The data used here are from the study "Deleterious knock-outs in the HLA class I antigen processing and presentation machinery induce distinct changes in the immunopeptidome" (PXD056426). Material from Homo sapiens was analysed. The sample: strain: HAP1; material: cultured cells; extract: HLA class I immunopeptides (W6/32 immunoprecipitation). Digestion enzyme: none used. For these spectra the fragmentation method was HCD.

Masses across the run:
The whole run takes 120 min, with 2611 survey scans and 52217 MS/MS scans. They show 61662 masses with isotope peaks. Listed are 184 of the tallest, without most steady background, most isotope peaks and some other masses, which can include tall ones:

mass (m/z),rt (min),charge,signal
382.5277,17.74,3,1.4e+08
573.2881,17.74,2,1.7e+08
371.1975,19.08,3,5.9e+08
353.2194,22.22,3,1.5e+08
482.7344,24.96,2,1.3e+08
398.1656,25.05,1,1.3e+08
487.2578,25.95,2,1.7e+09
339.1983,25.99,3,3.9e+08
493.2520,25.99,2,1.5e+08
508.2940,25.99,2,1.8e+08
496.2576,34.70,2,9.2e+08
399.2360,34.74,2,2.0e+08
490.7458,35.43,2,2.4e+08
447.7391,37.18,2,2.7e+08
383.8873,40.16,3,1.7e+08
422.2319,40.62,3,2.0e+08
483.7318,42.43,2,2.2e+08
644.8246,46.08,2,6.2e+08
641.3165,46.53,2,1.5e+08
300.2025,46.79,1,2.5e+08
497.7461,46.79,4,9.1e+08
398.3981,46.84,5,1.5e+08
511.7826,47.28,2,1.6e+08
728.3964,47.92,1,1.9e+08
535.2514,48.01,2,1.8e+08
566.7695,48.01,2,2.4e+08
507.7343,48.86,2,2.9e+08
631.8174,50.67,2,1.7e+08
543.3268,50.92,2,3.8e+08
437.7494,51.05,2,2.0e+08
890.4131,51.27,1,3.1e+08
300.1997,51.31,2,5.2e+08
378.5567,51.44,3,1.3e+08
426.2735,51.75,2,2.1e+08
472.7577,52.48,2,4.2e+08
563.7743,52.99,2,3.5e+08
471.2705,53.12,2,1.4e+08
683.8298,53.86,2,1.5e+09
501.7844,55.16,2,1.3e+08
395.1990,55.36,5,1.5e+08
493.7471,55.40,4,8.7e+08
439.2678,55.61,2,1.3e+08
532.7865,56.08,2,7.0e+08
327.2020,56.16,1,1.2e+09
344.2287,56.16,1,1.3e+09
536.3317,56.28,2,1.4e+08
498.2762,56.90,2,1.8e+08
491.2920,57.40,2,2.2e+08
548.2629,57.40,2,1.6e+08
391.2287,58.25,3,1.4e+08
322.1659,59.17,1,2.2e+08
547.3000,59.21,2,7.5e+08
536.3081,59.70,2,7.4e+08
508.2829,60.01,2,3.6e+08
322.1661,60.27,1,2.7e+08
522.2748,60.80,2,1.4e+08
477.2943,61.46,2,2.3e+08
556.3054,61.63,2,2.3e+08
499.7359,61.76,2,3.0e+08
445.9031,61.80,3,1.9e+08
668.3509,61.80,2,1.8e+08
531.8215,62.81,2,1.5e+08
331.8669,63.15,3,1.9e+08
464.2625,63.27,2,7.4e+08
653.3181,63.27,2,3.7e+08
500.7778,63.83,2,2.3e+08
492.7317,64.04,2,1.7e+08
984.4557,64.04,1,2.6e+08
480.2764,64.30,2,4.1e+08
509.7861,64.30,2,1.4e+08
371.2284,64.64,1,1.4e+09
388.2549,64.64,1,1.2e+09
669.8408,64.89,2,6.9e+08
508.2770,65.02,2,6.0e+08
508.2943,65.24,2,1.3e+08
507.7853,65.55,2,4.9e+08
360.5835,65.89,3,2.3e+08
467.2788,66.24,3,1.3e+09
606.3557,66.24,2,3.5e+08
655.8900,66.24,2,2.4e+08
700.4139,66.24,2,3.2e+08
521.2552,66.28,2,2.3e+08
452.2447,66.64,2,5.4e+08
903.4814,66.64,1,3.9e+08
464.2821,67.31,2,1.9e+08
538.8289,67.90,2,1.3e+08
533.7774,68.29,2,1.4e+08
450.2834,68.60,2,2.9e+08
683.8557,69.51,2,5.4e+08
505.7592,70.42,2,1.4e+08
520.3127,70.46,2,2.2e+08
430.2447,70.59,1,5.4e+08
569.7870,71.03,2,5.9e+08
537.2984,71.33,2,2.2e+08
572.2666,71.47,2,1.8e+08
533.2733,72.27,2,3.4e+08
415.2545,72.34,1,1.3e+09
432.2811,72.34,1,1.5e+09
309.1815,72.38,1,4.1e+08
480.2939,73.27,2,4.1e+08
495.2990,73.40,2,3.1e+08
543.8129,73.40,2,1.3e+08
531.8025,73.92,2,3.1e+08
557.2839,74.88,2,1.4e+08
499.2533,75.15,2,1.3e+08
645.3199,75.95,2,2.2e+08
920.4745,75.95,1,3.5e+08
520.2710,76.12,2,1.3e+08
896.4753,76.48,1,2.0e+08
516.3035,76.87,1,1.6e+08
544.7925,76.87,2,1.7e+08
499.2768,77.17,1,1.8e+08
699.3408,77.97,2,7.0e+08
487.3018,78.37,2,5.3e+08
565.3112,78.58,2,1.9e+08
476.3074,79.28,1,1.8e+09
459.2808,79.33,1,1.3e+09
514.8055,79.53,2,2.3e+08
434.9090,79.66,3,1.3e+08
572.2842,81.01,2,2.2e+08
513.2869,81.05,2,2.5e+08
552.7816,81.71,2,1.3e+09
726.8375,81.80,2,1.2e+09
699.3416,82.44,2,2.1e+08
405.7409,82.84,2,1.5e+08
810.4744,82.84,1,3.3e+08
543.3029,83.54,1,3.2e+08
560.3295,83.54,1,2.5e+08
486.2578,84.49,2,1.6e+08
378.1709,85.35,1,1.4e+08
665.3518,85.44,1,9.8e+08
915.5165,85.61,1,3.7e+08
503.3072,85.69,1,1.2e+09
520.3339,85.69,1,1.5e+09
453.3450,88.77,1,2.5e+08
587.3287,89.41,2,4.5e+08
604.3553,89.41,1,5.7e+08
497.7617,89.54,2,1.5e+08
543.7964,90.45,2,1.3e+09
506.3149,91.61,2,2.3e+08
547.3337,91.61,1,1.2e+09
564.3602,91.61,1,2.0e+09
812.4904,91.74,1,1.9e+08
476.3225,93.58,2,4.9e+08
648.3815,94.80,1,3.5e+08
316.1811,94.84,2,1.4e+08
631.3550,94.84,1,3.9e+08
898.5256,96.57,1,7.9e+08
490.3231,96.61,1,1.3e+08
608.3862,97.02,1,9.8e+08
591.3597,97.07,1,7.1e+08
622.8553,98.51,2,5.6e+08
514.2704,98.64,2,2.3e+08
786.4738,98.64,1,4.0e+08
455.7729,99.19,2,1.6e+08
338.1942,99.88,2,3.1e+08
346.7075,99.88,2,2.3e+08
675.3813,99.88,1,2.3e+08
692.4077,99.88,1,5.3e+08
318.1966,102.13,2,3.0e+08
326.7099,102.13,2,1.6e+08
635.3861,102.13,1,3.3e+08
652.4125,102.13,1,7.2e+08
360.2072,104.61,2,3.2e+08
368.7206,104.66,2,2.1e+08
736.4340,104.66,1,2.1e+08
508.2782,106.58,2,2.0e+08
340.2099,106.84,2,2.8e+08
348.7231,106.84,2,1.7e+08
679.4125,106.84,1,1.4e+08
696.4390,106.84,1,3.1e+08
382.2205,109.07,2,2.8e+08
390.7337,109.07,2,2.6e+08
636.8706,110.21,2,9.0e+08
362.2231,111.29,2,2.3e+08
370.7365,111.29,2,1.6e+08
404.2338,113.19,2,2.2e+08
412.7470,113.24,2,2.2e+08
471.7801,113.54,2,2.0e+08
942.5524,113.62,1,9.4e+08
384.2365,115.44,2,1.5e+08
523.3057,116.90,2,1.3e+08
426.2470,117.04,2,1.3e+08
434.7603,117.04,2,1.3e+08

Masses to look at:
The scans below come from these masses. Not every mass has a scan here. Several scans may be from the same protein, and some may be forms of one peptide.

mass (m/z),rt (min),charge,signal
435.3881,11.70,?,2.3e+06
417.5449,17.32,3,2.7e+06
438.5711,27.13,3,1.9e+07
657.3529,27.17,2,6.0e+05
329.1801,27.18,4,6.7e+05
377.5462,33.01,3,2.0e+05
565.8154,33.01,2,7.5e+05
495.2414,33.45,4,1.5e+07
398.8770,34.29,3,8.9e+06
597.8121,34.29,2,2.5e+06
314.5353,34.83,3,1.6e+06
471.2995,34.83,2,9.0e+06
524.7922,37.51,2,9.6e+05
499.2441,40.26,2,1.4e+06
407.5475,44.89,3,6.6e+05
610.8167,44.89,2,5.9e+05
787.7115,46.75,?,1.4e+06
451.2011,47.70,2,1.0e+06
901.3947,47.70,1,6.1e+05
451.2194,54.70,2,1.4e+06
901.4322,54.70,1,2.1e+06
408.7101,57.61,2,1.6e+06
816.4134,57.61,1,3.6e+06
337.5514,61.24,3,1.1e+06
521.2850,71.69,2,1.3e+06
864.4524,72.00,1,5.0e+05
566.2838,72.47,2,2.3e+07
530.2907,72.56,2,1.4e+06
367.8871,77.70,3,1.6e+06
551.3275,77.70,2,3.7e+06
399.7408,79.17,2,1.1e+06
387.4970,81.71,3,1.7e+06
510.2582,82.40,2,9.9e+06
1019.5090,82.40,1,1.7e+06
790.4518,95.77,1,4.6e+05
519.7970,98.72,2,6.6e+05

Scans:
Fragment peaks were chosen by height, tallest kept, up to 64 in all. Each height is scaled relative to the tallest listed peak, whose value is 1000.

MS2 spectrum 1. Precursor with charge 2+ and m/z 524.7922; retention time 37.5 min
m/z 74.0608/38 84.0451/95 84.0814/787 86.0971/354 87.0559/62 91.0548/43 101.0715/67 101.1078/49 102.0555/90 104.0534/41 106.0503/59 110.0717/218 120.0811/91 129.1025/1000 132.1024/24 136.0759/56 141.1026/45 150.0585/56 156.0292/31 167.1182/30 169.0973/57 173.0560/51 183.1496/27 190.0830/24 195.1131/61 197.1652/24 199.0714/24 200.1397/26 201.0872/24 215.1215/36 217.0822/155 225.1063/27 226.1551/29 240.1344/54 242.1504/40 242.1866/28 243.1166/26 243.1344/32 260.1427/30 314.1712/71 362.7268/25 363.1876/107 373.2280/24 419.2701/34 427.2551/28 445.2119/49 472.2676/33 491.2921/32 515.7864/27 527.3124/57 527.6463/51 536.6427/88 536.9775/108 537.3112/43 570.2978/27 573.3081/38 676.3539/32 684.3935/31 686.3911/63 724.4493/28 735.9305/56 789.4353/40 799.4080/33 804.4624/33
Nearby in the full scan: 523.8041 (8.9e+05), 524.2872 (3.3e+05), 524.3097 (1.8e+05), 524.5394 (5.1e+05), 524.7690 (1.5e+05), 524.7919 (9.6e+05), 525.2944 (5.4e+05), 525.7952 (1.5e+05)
Top candidate: KMIEAIKES
How sure: confident, 99%
Protein: FACT complex subunit SPT16 (SUPT16H, Q9Y5B9)
Assignments:
84.0451 immonium E-H2O
84.0814 immonium K-NH3
86.0971 immonium L/I
101.1078 a1
102.0555 immonium E
104.0534 immonium M
106.0503 y1
217.0822 y2-H2O
243.1166 b2-NH3
260.1427 b2
314.1712 IEA internal
363.1876 y3
373.2280 b3
427.2551 IEAI internal
445.2119 MIEA internal
472.2676 b8++
515.7864 precursor-H2O++
573.3081 b5
676.3539 y6
686.3911 b6
789.4353 y7

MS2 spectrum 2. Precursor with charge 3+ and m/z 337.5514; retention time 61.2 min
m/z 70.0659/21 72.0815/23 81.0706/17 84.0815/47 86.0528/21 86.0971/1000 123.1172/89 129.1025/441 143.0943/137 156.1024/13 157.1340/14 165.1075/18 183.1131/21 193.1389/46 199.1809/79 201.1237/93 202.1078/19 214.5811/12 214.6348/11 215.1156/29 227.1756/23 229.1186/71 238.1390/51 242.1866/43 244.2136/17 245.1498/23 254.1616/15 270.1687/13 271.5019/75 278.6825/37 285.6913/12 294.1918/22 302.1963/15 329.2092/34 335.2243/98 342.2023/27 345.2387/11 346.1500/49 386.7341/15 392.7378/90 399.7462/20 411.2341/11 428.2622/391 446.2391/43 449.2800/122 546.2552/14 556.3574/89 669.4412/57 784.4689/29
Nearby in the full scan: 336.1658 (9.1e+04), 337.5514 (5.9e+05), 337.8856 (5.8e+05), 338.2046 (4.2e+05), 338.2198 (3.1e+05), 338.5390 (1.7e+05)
Top candidate: ILDLKPRGV
How sure: confident, 99%
Protein: Unconventional myosin-Vc (MYO5C, Q9NQX4)
Assignments:
70.0659 immonium P
72.0815 immonium V
84.0815 immonium K-NH3
86.0971 immonium L/I
199.1809 a2
201.1237 LD-CO internal
214.6348 y4++
227.1756 b2
229.1186 LD internal
242.1866 LK internal
254.1616 PR internal
270.1687 y5-NH3++
278.6825 y5++
335.2243 y6++
342.2023 b3
392.7378 y7++
411.2341 y4-NH3
428.2622 y4
449.2800 y8++
556.3574 y5
669.4412 y6
784.4689 y7

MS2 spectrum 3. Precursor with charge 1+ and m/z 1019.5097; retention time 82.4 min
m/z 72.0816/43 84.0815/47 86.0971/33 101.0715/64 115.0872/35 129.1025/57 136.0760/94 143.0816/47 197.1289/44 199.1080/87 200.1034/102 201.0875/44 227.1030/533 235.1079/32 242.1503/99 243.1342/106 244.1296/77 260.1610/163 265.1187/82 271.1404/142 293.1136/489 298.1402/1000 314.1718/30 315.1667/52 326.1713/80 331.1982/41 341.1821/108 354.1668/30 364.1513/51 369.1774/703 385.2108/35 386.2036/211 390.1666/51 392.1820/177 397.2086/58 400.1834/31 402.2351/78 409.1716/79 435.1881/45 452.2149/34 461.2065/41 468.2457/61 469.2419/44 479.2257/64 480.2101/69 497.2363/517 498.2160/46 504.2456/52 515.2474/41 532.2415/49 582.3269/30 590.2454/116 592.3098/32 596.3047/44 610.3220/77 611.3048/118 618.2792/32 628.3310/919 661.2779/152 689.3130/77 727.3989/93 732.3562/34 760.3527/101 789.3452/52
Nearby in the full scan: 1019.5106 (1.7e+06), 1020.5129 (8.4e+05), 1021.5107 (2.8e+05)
Top candidate: YEVPEAAQL
How sure: confident, 99%
Protein: Poly(U)-binding-splicing factor PUF60 (PUF60, Q9UHX1)
Assignments:
72.0816 immonium V
86.0971 immonium L/I
101.0715 immonium Q
136.0760 immonium Y
242.1503 y2-H2O
260.1610 y2
265.1187 a2
271.1404 AAQ internal
293.1136 b2
298.1402 PEA internal
326.1713 EVP internal
331.1982 y3
369.1774 PEAA internal
385.2108 y4-NH3
392.1820 b3
397.2086 VPEA internal
400.1834 EAAQ internal
402.2351 y4
497.2363 PEAAQ internal
610.3220 y6-H2O
611.3048 y6-NH3
618.2792 b5
628.3310 y6
689.3130 b6
727.3989 y7
732.3562 a7
760.3527 b7

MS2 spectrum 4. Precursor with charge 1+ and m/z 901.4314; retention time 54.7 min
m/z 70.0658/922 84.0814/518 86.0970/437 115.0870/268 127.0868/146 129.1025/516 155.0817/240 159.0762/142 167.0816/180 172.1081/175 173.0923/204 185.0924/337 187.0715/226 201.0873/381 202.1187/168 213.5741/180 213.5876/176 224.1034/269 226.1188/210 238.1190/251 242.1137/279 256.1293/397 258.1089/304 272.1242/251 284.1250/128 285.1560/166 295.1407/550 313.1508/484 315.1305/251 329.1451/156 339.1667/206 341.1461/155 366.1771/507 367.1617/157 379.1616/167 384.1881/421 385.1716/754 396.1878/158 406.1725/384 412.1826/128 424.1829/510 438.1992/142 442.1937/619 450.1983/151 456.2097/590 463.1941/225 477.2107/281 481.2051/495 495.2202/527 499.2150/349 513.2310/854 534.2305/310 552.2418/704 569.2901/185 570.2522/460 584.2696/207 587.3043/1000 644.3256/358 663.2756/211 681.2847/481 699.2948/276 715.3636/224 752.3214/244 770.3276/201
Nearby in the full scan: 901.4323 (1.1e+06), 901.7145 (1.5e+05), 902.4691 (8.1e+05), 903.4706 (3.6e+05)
Top candidate: GEAGPSAEAL
How sure: confident, 99%
Protein: Nucleus accumbens-associated protein 1 (NACC1, Q96RE7)
Assignments:
70.0658 immonium P
86.0970 immonium L/I
159.0762 a2
187.0715 b2
224.1034 GPS-H2O internal
226.1188 AGP internal
238.1190 PSA-H2O internal
242.1137 GPS internal
256.1293 PSA internal
258.1089 b3
272.1242 AEA internal
313.1508 AGPS internal
315.1305 b4
384.1881 a5
385.1716 PSAE internal
412.1826 b5
456.2097 PSAEA internal
481.2051 b6-H2O
499.2150 b6
552.2418 b7-H2O
569.2901 y6-H2O
570.2522 b7
587.3043 y6
644.3256 y7
681.2847 b8-H2O
699.2948 b8
715.3636 y8
752.3214 b9-H2O
770.3276 b9

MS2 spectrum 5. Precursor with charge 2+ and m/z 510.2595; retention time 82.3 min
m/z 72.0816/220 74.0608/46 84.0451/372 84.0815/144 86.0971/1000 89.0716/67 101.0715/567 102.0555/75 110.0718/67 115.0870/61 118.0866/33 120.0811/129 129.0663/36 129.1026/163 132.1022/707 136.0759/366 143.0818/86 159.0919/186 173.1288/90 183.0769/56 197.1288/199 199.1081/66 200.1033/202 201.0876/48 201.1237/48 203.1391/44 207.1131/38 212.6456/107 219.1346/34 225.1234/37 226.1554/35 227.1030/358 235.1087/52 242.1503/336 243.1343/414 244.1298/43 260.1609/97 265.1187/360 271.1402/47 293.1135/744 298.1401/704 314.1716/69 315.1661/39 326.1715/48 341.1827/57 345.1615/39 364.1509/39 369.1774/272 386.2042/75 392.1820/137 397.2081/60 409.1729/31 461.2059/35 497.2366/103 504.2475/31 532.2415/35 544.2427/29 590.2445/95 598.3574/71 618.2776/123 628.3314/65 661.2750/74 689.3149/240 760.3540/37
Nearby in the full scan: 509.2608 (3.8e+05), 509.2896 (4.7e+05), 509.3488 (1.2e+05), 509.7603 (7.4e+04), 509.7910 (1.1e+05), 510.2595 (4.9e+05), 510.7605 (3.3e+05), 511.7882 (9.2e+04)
Same neutral mass as scan 3, at another charge and at about the same time. Recurring here: that scan's b2, b3, b5, b6, b7, y2 and y6.
Top candidate: YEVPEAAQL
How sure: confident, 99%
Protein: Poly(U)-binding-splicing factor PUF60 (PUF60, Q9UHX1)
Assignments:
72.0816 immonium V
84.0451 immonium E-H2O
86.0971 immonium L/I
101.0715 immonium Q
102.0555 immonium E
115.0870 AA-CO internal
132.1022 y1
136.0759 immonium Y
143.0818 AA internal
183.0769 EA-H2O internal
197.1288 VP internal
199.1081 PE-CO internal
200.1033 AQ internal
201.0876 EA internal
227.1030 PE internal
242.1503 y2-H2O
243.1343 y2-NH3
260.1609 y2
265.1187 a2
271.1402 AAQ internal
293.1135 b2
298.1401 PEA internal
314.1716 y3-NH3
326.1715 EVP internal
369.1774 PEAA internal
392.1820 b3
397.2081 VPEA internal
497.2366 PEAAQ internal
618.2776 b5
628.3314 y6
689.3149 b6
760.3540 b7

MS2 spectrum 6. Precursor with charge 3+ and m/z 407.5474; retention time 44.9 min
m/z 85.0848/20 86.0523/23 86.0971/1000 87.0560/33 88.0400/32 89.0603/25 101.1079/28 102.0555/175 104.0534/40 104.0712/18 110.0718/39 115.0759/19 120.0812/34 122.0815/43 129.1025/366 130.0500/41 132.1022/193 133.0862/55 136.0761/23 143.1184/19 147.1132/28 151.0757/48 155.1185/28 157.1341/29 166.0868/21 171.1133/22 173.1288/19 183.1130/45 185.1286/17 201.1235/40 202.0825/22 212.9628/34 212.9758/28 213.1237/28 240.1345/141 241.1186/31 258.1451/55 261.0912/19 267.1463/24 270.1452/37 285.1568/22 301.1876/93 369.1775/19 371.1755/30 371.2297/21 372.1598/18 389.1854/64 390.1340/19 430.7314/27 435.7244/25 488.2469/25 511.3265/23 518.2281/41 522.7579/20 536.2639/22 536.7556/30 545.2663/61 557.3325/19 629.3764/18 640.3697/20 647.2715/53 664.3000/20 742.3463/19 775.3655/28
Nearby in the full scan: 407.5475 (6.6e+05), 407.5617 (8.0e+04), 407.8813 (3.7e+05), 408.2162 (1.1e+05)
Top candidate: KEMEEKISNL
How sure: confident, 99%
Protein: Ankycorbin (RAI14, Q9P0K7)
Assignments:
86.0971 immonium L/I
87.0560 immonium N
101.1079 a1
102.0555 immonium E
104.0534 immonium M
132.1022 y1
173.1288 IS-CO internal
183.1130 IS-H2O internal
201.1235 IS internal
202.0825 SN internal
240.1345 b2-H2O
241.1186 b2-NH3
258.1451 b2
261.0912 EM internal
371.1755 b3-H2O
371.2297 EKI internal
372.1598 b3-NH3
389.1854 b3
390.1340 EME internal
435.7244 b7-H2O++
488.2469 b8++
518.2281 b4
536.2639 b9-H2O++
536.7556 b9-NH3++
545.2663 b9++
557.3325 y5-NH3
647.2715 b5
775.3655 b6

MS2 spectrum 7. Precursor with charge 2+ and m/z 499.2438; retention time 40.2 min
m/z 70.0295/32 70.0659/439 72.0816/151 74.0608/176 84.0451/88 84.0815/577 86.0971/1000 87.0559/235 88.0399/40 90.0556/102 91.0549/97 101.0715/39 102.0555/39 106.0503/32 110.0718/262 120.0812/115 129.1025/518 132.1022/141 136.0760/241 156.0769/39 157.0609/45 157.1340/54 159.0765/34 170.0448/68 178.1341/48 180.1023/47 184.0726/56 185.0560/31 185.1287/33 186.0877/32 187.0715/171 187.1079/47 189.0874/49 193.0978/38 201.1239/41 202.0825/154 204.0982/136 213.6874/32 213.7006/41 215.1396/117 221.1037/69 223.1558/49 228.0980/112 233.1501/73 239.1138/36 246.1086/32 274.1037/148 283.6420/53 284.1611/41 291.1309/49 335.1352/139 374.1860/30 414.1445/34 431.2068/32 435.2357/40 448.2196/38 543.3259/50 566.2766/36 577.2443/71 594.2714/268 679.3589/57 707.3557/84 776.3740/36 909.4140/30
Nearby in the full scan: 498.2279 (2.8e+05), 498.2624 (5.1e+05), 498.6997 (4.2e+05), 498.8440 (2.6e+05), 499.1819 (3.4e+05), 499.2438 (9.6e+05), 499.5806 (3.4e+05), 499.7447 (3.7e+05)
Top candidate: KMNGYISNA
How sure: confident, 99%
Protein: DNA mismatch repair protein Mlh1 (MLH1, P40692)
Assignments:
84.0815 immonium K-NH3
86.0971 immonium L/I
87.0559 immonium N
90.0556 y1
136.0760 immonium Y
186.0877 y2-H2O
187.0715 y2-NH3
204.0982 y2
274.1037 y3-NH3
291.1309 y3
335.1352 NGY internal
374.1860 b3
431.2068 b4
448.2196 NGYI internal
566.2766 a5
577.2443 b5-NH3
594.2714 b5
679.3589 a6
707.3557 b6
776.3740 b7-H2O

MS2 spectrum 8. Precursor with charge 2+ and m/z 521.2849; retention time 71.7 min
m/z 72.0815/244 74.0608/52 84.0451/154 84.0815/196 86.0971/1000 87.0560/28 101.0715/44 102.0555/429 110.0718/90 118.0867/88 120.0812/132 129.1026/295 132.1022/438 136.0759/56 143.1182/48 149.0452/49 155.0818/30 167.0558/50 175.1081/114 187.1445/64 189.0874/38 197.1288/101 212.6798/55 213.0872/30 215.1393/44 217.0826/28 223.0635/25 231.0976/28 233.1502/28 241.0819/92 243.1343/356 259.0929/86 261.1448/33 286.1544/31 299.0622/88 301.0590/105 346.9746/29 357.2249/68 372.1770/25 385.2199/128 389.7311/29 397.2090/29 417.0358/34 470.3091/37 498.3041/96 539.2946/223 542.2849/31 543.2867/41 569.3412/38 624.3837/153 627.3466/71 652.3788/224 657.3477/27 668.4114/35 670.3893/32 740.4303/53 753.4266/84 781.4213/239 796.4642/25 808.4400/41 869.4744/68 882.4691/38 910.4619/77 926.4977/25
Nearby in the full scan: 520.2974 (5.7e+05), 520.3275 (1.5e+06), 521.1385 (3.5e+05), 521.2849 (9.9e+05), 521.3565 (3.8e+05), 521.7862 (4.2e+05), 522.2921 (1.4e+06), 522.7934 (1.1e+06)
Top candidate: REVPGIEEL
How sure: confident, 99%
Protein: Nck-associated protein 5-like (NCKAP5L, Q9HCH0)
Assignments:
72.0815 immonium V
84.0451 immonium E-H2O
86.0971 immonium L/I
102.0555 immonium E
132.1022 y1
155.0818 PG internal
197.1288 VP internal
231.0976 EE-CO internal
241.0819 EE-H2O internal
243.1343 y2-H2O
259.0929 EE internal
261.1448 y2
286.1544 b2
357.2249 a3
372.1770 y3-H2O
385.2199 b3
397.2090 PGIE internal
539.2946 b5
542.2849 y5-H2O
624.3837 a6
652.3788 b6
657.3477 y6
753.4266 a7
781.4213 b7
882.4691 a8
910.4619 b8

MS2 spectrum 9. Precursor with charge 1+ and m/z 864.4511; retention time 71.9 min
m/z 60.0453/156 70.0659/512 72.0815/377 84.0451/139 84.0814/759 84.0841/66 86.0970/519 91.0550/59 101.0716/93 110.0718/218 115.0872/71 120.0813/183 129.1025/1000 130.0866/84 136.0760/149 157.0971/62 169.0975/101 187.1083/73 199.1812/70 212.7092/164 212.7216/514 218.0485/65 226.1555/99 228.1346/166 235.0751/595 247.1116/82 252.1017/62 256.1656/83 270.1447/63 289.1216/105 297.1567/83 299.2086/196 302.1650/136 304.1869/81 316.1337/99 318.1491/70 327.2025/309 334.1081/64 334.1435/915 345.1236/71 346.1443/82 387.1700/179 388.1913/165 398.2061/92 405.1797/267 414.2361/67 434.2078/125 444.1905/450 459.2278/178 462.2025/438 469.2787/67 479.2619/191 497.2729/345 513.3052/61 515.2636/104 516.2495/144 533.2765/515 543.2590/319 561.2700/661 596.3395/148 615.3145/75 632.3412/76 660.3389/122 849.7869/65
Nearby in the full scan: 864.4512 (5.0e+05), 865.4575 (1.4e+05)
Top candidate: SM(ox)VAGVVSV
How sure: confident, 99%
Protein: Solute carrier family 25 member 48 (SLC25A48, Q6ZT89)
Assignments:
60.0453 a1
72.0815 immonium V
187.1083 y2-H2O
228.1346 VAG internal
235.0751 b2
256.1656 GVV internal
270.1447 b3-CH4SO
304.1869 y3
318.1491 M(ox)VA internal
327.2025 VAGV internal
334.1435 b3
387.1700 b4-H2O
398.2061 b5-CH4SO
405.1797 b4
434.2078 a5
444.1905 b5-H2O
462.2025 b5
497.2729 b6-CH4SO
513.3052 y6-H2O
533.2765 a6
543.2590 b6-H2O
561.2700 b6
596.3395 b7-CH4SO
632.3412 a7
660.3389 b7

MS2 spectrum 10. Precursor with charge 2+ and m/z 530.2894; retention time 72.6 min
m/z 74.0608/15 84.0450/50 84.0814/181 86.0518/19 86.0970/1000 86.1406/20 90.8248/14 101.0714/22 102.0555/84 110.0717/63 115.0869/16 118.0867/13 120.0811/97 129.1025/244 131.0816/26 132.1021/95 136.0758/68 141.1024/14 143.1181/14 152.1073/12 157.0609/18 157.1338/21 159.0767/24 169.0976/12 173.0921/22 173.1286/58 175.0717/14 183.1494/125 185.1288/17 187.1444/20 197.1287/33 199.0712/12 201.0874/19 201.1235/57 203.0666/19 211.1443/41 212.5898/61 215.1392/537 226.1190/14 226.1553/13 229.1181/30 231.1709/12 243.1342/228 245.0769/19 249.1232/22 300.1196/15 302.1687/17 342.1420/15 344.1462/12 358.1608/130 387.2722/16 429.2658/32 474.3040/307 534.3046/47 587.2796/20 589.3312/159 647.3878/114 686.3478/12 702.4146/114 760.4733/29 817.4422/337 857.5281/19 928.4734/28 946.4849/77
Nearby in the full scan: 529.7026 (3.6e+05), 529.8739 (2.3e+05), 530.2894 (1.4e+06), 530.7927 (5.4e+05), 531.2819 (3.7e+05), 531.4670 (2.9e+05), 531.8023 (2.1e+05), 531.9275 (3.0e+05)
Top candidate: LEDLDSRVL
How sure: confident, 99%
Protein: DNA (cytosine-5)-methyltransferase 1 (DNMT1, P26358)
Assignments:
84.0450 immonium E-H2O
86.0970 immonium L/I
102.0555 immonium E
132.1021 y1
175.0717 DS-CO internal
201.1235 DL-CO internal
203.0666 DS internal
215.1392 a2
229.1181 DL internal
231.1709 y2
243.1342 b2
245.0769 ED internal
344.1462 DLD internal
358.1608 b3
387.2722 y3
474.3040 y4
589.3312 y5
702.4146 y6
817.4422 y7
928.4734 b8
946.4849 y8

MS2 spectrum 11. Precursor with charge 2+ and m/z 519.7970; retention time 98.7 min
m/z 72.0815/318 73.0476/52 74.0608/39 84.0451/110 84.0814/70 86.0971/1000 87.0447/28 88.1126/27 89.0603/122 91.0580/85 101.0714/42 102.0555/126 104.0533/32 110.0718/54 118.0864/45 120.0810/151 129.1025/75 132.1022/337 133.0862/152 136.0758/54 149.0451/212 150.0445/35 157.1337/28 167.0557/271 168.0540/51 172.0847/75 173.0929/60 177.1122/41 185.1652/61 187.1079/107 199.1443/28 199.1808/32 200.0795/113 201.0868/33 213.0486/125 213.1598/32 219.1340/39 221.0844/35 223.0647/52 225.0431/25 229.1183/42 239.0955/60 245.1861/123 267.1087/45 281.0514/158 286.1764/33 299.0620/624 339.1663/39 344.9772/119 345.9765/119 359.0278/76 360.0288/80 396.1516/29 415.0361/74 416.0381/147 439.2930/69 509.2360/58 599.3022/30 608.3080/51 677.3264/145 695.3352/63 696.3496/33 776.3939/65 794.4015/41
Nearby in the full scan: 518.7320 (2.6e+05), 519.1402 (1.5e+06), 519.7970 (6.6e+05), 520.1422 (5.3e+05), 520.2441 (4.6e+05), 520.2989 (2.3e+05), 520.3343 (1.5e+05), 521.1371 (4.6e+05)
Top candidate: HEELVSVLI
How sure: confident, 99%
Protein: Ankyrin repeat and KH domain-containing protein 1 (ANKHD1, Q8IWZ3)
Assignments:
72.0815 immonium V
84.0451 immonium E-H2O
86.0971 immonium L/I
102.0555 immonium E
110.0718 immonium H
132.1022 y1
245.1861 y2
267.1087 b2
286.1764 VSV internal
339.1663 b6-H2O++
396.1516 b3
509.2360 b4
608.3080 b5
677.3264 b6-H2O
695.3352 b6
776.3939 b7-H2O
794.4015 b7

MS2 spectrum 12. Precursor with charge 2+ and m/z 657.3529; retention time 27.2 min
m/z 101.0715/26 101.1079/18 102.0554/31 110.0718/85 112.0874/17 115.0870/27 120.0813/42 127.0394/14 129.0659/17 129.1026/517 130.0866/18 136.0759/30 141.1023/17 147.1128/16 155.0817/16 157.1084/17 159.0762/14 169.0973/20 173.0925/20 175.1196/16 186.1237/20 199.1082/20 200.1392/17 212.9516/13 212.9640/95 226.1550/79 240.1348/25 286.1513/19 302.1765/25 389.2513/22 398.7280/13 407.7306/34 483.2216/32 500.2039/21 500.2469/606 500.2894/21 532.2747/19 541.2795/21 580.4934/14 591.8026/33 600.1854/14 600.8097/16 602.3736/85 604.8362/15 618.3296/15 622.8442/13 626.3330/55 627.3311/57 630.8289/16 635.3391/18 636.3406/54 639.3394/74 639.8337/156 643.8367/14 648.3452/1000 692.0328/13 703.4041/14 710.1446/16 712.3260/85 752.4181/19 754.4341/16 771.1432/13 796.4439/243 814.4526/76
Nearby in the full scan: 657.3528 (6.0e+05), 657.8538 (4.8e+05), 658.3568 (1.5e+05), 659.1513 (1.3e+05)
Top candidate: REVDPDGRRTL
How sure: confident, 99%
Protein: Dynamin-1-like protein (DNM1L, O00429)
Assignments:
102.0554 immonium E
112.0874 immonium R-NH3
286.1513 b2
389.2513 y3
398.7280 y7-H2O++
407.7306 y7++
483.2216 b4-NH3
500.2469 b4
532.2747 b9-H2O++
541.2795 b9++
591.8026 b10++
602.3736 y5
648.3452 precursor-H2O++
712.3260 b6
796.4439 y7-H2O
814.4526 y7

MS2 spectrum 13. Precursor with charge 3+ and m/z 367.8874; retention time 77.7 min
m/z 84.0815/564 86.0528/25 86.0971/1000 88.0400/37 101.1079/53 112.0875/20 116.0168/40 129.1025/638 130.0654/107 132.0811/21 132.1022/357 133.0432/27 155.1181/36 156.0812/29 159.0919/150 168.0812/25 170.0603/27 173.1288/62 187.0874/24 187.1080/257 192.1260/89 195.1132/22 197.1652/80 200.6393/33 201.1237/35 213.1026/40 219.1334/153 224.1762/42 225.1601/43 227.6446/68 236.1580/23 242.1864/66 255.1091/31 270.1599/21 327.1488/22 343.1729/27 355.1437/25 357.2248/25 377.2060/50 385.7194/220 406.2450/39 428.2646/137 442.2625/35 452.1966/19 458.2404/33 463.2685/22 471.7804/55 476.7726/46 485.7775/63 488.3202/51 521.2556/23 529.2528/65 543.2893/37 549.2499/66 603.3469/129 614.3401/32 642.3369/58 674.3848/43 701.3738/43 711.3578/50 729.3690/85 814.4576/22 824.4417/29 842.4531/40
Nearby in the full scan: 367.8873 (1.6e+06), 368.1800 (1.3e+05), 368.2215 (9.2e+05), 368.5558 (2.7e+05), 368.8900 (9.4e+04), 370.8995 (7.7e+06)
Top candidate: KLWADRISL
How sure: confident, 99%
Protein: Trafficking protein particle complex subunit 11 (TRAPPC11, Q7Z392)
Assignments:
84.0815 immonium K-NH3
86.0971 immonium L/I
88.0400 immonium D
101.1079 a1
112.0875 immonium R-NH3
132.1022 y1
159.0919 immonium W
201.1237 y2-H2O
219.1334 y2
224.1762 b2-H2O
225.1601 b2-NH3
242.1864 b2
343.1729 ADR internal
357.2248 RIS internal
377.2060 b6-NH3++
385.7194 b6++
428.2646 b3
442.2625 b7++
476.7726 b8-H2O++
485.7775 b8++
488.3202 y4
529.2528 WADR internal
603.3469 y5
674.3848 y6
842.4531 y7-H2O

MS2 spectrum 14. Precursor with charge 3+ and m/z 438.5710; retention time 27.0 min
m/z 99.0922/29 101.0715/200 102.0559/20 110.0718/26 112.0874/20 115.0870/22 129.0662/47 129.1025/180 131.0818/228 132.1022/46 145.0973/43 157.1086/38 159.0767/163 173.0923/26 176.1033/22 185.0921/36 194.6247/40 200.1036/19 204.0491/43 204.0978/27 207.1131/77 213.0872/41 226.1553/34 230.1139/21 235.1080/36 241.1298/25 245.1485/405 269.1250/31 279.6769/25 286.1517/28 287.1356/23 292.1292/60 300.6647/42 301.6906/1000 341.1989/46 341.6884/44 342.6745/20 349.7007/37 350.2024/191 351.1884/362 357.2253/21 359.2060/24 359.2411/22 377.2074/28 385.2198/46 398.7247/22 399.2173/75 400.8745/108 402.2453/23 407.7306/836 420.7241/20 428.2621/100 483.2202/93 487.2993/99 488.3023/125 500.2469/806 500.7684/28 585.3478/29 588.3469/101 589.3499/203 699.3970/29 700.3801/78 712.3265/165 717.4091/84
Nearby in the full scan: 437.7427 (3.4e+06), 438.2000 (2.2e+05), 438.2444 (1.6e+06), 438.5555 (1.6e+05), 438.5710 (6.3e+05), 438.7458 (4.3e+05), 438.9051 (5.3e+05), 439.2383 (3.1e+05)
Same neutral mass as scan 12, in a different charge state and at about the same time. The peaks in common include that scan's b2, b4, b6 and y7++.
Top candidate: REVDPDGRRTL
How sure: confident, 99%
Protein: Dynamin-1-like protein (DNM1L, O00429)
Assignments:
102.0559 immonium E
112.0874 immonium R-NH3
132.1022 y1
185.0921 DP-CO internal
213.0872 DP internal
269.1250 b2-NH3
286.1517 b2
301.6906 y5++
350.2024 y6-H2O++
357.2253 a3
359.2060 y6++
385.2198 b3
398.7247 y7-H2O++
399.2173 y7-NH3++
407.7306 y7++
483.2202 b4-NH3
500.2469 b4
585.3478 y5-NH3
699.3970 y6-H2O
700.3801 y6-NH3
712.3265 b6

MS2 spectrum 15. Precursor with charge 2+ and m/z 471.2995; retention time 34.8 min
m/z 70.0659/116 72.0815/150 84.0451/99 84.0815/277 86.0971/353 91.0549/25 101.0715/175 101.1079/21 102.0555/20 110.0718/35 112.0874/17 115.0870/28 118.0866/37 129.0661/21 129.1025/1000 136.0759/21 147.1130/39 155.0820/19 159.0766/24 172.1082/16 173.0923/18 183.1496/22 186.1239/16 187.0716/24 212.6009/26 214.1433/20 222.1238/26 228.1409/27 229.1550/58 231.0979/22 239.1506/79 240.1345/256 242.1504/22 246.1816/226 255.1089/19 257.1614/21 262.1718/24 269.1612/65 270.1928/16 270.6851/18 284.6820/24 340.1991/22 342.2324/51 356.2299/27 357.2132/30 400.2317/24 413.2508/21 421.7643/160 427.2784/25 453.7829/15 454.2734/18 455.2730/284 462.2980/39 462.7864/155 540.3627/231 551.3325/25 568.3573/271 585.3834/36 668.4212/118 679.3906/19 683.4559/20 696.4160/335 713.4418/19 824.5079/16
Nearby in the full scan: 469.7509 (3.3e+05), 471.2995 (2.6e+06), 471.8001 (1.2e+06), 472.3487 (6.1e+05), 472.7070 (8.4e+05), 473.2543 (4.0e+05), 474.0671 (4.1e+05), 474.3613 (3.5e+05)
Top candidate: RLGQIQKV
How sure: confident, 98%
Protein: DNA replication ATP-dependent helicase/nuclease DNA2 (DNA2, P51530)
Assignments:
72.0815 immonium V
84.0451 immonium Q-NH3
84.0815 immonium K-NH3
86.0971 immonium L/I
101.0715 immonium Q
101.1079 immonium K
112.0874 immonium R-NH3
118.0866 y1
228.1409 b4++
229.1550 y2-NH3
246.1816 y2
270.1928 b2
284.6820 b5++
340.1991 b6-NH3++
356.2299 y3-H2O
357.2132 y3-NH3
427.2784 a4
455.2730 b4
462.2980 precursor-H2O++
462.7864 precursor-NH3++
540.3627 a5
551.3325 b5-NH3
568.3573 b5
668.4212 a6
679.3906 b6-NH3
696.4160 b6
824.5079 b7

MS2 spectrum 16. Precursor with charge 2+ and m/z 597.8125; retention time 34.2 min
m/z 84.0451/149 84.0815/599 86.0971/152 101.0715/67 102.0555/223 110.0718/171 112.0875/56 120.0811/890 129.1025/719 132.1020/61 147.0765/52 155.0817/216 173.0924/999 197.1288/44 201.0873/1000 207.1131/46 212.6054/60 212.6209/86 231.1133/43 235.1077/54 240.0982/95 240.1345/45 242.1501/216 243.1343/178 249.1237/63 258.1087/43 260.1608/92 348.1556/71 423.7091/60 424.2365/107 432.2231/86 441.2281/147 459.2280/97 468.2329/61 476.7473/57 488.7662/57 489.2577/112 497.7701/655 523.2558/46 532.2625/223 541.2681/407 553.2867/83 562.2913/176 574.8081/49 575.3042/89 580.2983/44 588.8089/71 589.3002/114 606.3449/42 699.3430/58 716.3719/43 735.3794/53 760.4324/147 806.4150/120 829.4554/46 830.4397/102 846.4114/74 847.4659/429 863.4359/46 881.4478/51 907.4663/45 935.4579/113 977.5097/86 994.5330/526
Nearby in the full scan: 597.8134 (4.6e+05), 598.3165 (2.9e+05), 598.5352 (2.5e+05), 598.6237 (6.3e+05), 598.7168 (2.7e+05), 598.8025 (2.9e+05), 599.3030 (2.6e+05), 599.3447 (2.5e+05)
Top candidate: AEFSSRKEQL
How sure: confident, 99%
Protein: Vacuolar protein sorting-associated protein 52 homolog (VPS52, Q8N1B4)
Assignments:
84.0451 immonium E-H2O
84.0815 immonium K-NH3
86.0971 immonium L/I
101.0715 immonium Q
102.0555 immonium E
112.0875 immonium R-NH3
120.0811 immonium F
132.1020 y1
173.0924 a2
201.0873 b2
207.1131 FS-CO internal
235.1077 FS internal
240.0982 EQ-H2O internal
242.1501 y2-H2O
243.1343 y2-NH3
258.1087 EQ internal
260.1608 y2
348.1556 b3
424.2365 y7++
459.2280 b8-H2O++
468.2329 b8++
488.7662 y8-H2O++
489.2577 y8-NH3++
497.7701 y8++
523.2558 b9-H2O++
532.2625 b9++
553.2867 y9-H2O++
562.2913 y9++
588.8089 precursor-H2O++
589.3002 precursor-NH3++
760.4324 y6
806.4150 b7
829.4554 y7-H2O
830.4397 y7-NH3
847.4659 y7
907.4663 a8
935.4579 b8
977.5097 y8-NH3
994.5330 y8

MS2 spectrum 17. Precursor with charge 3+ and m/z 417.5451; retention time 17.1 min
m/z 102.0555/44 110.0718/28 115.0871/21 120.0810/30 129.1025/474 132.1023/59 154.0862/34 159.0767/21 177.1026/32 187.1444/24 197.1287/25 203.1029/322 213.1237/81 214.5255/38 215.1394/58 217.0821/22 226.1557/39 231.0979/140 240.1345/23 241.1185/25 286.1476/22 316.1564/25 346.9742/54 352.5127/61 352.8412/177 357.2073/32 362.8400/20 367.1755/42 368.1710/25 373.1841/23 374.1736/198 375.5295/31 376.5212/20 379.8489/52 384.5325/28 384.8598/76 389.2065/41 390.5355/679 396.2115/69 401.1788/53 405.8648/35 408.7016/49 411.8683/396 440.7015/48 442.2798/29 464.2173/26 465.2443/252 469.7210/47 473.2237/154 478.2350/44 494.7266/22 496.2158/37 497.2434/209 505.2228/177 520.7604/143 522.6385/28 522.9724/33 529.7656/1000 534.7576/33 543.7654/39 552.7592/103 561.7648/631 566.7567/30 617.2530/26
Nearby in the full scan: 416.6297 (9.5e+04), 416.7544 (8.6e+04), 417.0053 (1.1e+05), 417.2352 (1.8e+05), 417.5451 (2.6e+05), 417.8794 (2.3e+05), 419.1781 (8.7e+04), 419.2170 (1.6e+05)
Top candidate: KESERDRAM(ox)L
How sure: confident, 99%
Protein: Protein OS-9 (OS9, Q13438)
Assignments:
102.0555 immonium E
132.1023 y1
215.1394 y2-CH4SO
240.1345 b2-H2O
241.1185 b2-NH3
357.2073 y6-CH4SO++
373.1841 SER internal
389.2065 y6++
396.2115 precursor-CH4SO+++
401.1788 ERD internal
411.8683 precursor-NH3+++
442.2798 y4-CH4SO
465.2443 y8-CH4SO++
478.2350 b8-NH3++
497.2434 y8++
529.7656 y9-CH4SO++
552.7592 y9-H2O++
561.7648 y9++

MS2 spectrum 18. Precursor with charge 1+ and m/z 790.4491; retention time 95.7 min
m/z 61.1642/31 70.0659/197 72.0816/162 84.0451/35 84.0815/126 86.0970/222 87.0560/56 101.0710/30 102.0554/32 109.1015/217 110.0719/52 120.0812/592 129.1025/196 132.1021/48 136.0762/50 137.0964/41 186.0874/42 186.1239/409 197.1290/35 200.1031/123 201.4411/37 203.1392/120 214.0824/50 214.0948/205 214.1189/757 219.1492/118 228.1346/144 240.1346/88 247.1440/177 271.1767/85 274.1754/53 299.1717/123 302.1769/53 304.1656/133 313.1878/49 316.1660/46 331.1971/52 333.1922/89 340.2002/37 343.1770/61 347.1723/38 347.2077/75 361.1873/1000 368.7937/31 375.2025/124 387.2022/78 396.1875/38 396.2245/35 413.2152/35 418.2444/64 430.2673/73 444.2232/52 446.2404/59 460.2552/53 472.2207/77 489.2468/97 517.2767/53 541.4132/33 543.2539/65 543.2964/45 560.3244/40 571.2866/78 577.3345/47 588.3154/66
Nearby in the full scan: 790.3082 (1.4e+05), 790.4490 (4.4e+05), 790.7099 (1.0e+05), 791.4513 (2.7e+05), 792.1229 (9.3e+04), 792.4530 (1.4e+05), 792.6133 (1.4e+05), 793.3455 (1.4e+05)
Top candidate: NVFVGAAL
How sure: confident, 99%
Protein: Sodium/bile acid cotransporter 4 (SLC10A4, Q96EP9)
Assignments:
72.0816 immonium V
86.0970 immonium L/I
87.0560 a1
120.0812 immonium F
132.1021 y1
186.1239 a2
200.1031 GAA internal
203.1392 y2
214.1189 b2
219.1492 VF-CO internal
228.1346 VGA internal
247.1440 VF internal
274.1754 y3
299.1717 VGAA internal
304.1656 FVG internal
313.1878 y4-H2O
331.1971 y4
333.1922 a3
361.1873 b3
375.2025 FVGA internal
430.2673 y5
460.2552 b4
517.2767 b5
571.2866 b6-NH3
577.3345 y6
588.3154 b6

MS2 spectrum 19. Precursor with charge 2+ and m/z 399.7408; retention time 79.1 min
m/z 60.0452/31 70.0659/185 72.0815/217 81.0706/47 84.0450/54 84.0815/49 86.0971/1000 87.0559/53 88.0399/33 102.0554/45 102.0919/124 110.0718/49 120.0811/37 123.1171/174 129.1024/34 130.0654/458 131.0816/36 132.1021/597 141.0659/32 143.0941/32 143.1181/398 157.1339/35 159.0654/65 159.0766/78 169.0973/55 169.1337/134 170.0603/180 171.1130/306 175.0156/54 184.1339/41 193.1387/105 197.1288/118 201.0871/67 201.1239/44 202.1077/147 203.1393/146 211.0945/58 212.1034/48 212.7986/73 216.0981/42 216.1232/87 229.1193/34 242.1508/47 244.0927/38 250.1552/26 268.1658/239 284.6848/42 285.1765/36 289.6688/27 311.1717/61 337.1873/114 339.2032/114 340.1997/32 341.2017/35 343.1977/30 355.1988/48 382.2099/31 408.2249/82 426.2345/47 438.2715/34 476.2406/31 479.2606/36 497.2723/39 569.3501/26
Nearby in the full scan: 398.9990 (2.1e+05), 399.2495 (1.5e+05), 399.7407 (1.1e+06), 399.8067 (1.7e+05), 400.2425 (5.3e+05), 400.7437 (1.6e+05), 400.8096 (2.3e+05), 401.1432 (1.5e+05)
Top candidate: AVAPVASAL
How sure: likely, 75%
Alternative assignments: LGAPGTVAL, unlikely, 20%
Different peptides fit this precursor.
Protein: Myc-associated zinc finger protein (MAZ, P56270), if the peptide is right
Assignments (best match):
60.0452 immonium S
70.0659 immonium P
72.0815 immonium V
86.0971 immonium L/I
131.0816 AS-CO internal
132.1021 y1
141.0659 AS-H2O internal
143.1181 a2
159.0766 AS internal
169.0973 AP internal
169.1337 PV-CO internal
171.1130 b2
197.1288 PV internal
203.1393 y2
242.1508 b3
268.1658 VAP internal
339.2032 b4
343.1977 y4-H2O
355.1988 PVAS internal
426.2345 PVASA internal
438.2715 b5

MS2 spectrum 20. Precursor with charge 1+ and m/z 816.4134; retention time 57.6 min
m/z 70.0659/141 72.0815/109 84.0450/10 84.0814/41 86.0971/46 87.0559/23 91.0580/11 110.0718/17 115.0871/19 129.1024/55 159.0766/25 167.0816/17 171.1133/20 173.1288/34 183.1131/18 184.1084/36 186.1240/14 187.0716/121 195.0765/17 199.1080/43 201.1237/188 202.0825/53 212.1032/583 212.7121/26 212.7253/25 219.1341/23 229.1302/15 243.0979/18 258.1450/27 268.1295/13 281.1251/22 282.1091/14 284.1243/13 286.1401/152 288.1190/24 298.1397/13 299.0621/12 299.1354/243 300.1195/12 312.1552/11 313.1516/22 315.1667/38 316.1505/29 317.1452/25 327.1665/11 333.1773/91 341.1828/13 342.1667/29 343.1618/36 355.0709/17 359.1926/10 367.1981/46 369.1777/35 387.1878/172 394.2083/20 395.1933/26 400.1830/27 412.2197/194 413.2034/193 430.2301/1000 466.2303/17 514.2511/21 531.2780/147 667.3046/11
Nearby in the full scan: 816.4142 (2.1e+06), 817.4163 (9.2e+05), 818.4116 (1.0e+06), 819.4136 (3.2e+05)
Top candidate: GEVTPNSL
How sure: confident, 99%
Protein: Ankyrin repeat and KH domain-containing protein 1 (ANKHD1, Q8IWZ3)
Assignments:
70.0659 immonium P
72.0815 immonium V
84.0450 immonium E-H2O
86.0971 immonium L/I
87.0559 immonium N
159.0766 a2
171.1133 TP-CO internal
184.1084 PN-CO internal
187.0716 b2
199.1080 TP internal
201.1237 y2-H2O
202.0825 NS internal
212.1032 PN internal
219.1341 y2
258.1450 a3
281.1251 PNS-H2O internal
286.1401 b3
299.1354 PNS internal
313.1516 TPN internal
315.1667 y3-H2O
333.1773 y3
359.1926 a4
369.1777 b4-H2O
387.1878 b4
400.1830 TPNS internal
412.2197 y4-H2O
413.2034 y4-NH3
430.2301 y4
466.2303 b5-H2O
514.2511 y5-NH3
531.2780 y5
667.3046 b7-H2O

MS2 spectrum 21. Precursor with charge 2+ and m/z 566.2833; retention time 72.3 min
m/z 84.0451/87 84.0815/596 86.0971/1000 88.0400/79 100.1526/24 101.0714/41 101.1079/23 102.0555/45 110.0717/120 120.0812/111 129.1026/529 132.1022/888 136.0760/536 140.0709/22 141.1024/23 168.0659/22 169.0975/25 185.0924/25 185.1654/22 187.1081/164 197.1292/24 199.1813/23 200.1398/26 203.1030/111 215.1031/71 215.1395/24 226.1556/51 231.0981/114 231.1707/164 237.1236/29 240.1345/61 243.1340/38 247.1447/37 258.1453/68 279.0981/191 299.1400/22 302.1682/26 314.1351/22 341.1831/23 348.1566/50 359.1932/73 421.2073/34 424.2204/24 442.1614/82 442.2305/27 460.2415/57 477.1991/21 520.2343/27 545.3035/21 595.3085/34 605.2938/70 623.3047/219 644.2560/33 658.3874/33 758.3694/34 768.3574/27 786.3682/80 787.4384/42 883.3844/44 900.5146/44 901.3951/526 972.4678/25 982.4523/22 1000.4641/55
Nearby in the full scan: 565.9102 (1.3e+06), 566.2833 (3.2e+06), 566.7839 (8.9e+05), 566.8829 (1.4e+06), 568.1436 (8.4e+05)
Top candidate: KETTYYDVL
How sure: confident, 99%
Protein: DnaJ homolog subfamily A member 1 (DNAJA1, P31689)
Assignments:
84.0451 immonium E-H2O
84.0815 immonium K-NH3
86.0971 immonium L/I
88.0400 immonium D
101.1079 a1
102.0555 immonium E
132.1022 y1
136.0760 immonium Y
185.0924 TT-H2O internal
187.1081 DV-CO internal
203.1030 TT internal
215.1031 DV internal
231.0981 ET internal
231.1707 y2
240.1345 b2-H2O
258.1453 b2
279.0981 YD internal
341.1831 b3-H2O
359.1932 b3
442.1614 YYD internal
442.2305 b4-H2O
460.2415 b4
595.3085 a5
605.2938 b5-H2O
623.3047 b5
758.3694 a6
768.3574 b6-H2O
786.3682 b6
883.3844 b7-H2O
901.3951 b7
972.4678 a8
982.4523 b8-H2O
1000.4641 b8

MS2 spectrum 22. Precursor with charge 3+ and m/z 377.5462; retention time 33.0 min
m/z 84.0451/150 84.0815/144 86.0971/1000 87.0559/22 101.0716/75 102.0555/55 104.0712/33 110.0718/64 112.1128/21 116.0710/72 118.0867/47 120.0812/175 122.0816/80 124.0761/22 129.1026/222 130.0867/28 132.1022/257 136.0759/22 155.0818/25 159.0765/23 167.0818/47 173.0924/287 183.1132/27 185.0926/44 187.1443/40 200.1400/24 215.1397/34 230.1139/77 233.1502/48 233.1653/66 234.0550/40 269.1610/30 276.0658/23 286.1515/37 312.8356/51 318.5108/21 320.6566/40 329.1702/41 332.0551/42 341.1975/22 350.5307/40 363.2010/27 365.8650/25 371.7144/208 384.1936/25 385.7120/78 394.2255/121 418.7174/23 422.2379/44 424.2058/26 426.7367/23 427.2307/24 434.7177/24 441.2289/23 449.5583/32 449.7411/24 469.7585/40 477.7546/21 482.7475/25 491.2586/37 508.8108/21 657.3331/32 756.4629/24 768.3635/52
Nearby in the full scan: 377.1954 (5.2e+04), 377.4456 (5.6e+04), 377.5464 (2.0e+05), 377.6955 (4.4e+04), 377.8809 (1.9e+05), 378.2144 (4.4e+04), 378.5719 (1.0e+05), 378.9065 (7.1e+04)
Top candidate: REKENIQTL
How sure: confident, 98%
Protein: Ankycorbin (RAI14, Q9P0K7)
Assignments:
84.0451 immonium E-H2O
84.0815 immonium K-NH3
86.0971 immonium L/I
87.0559 immonium N
101.0716 immonium Q
102.0555 immonium E
132.1022 y1
215.1397 y2-H2O
233.1502 y2
286.1515 b2
320.6566 b5-NH3++
329.1702 b5++
385.7120 b6++
441.2289 b7-NH3++
449.7411 b7++
491.2586 b8-H2O++
657.3331 b5

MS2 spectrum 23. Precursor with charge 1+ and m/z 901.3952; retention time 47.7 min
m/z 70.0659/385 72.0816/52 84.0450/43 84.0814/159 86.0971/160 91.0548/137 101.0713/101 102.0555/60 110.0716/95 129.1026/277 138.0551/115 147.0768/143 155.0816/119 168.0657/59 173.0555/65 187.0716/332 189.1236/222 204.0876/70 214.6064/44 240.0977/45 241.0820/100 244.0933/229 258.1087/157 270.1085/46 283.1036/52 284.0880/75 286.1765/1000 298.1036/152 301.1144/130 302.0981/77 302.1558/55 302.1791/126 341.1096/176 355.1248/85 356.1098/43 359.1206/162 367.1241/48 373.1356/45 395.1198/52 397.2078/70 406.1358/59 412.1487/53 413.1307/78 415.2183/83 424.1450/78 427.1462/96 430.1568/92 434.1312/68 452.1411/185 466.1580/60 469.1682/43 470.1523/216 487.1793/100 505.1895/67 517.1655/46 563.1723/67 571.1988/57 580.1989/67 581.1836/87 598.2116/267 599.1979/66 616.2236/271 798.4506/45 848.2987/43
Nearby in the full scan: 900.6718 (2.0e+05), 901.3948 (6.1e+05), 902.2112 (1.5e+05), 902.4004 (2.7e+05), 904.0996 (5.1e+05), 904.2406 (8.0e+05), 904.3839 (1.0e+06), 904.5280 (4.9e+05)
Top candidate: GEGDQEPGL
How sure: probable, 90%
Alternative assignments: ENENEPLG, unlikely, 10%
Different peptides fit this precursor.
Protein: DnaJ homolog subfamily A member 1 (DNAJA1, P31689)
Assignments (best match):
70.0659 immonium P
84.0450 immonium E-H2O
86.0971 immonium L/I
101.0713 immonium Q
102.0555 immonium E
155.0816 PG internal
173.0555 GD internal
187.0716 b2
189.1236 y2
240.0977 QE-H2O internal
244.0933 b3
258.1087 QE internal
284.0880 EGD-H2O internal
286.1765 y3
301.1144 GDQ internal
302.0981 EGD internal
341.1096 b4-H2O
355.1248 DQE-H2O internal
359.1206 b4
373.1356 DQE internal
397.2078 y4-H2O
415.2183 y4
430.1568 EGDQ internal
469.1682 b5-H2O
470.1523 b5-NH3
487.1793 b5
598.2116 b6-H2O
599.1979 b6-NH3
616.2236 b6

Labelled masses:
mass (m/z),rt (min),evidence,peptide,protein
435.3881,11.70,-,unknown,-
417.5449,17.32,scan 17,KESERDRAM(ox)L,OS9
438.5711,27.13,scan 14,REVDPDGRRTL,DNM1L
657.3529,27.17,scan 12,REVDPDGRRTL,DNM1L
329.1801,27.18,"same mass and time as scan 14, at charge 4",REVDPDGRRTL,DNM1L
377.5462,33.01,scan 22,REKENIQTL,RAI14
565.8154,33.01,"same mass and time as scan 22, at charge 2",REKENIQTL,RAI14
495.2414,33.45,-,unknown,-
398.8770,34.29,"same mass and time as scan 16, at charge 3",AEFSSRKEQL,VPS52
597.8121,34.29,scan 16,AEFSSRKEQL,VPS52
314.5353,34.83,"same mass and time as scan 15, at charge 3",RLGQIQKV,DNA2
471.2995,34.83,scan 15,RLGQIQKV,DNA2
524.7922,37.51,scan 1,KMIEAIKES,SUPT16H
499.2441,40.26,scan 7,KMNGYISNA,MLH1
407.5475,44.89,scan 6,KEMEEKISNL,RAI14
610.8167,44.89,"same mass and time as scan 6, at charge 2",KEMEEKISNL,RAI14
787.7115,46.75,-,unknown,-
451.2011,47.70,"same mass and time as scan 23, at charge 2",GEGDQEPGL,DNAJA1
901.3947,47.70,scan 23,GEGDQEPGL,DNAJA1
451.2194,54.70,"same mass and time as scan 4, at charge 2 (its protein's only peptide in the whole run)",GEAGPSAEAL,NACC1 (rests on one peptide)
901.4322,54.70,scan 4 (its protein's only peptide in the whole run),GEAGPSAEAL,NACC1 (rests on one peptide)
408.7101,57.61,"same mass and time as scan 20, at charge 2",GEVTPNSL,ANKHD1
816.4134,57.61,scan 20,GEVTPNSL,ANKHD1
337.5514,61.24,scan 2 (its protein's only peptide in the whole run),ILDLKPRGV,MYO5C (rests on one peptide)
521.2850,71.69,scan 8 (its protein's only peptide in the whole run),REVPGIEEL,NCKAP5L (rests on one peptide)
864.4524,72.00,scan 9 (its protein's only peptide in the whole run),SM(ox)VAGVVSV,SLC25A48 (rests on one peptide)
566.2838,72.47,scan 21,KETTYYDVL,DNAJA1
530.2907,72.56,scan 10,LEDLDSRVL,DNMT1
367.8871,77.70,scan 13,KLWADRISL,TRAPPC11
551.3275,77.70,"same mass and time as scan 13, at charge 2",KLWADRISL,TRAPPC11
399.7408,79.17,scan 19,AVAPVASAL (uncertain),"MAZ, if the peptide is right"
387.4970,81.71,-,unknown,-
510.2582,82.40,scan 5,YEVPEAAQL,PUF60
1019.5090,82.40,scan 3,YEVPEAAQL,PUF60
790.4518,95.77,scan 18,NVFVGAAL,SLC10A4
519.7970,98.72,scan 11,HEELVSVLI,ANKHD1

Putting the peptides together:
- Scans 6 and 22: 2 peptides of Ankycorbin (RAI14, Q9P0K7). These scans cover residues 745-754 and 833-841 of its 980 residues.
- Scans 11 and 20: 2 peptides of Ankyrin repeat and KH domain-containing protein 1 (ANKHD1, Q8IWZ3). These scans cover residues 1067-1075 and 1650-1657 of its 2542 residues.
- Scans 21 and 23: 2 peptides of DnaJ homolog subfamily A member 1 (DNAJA1, P31689). These scans cover residues 3-11 and 226-234 of its 397 residues.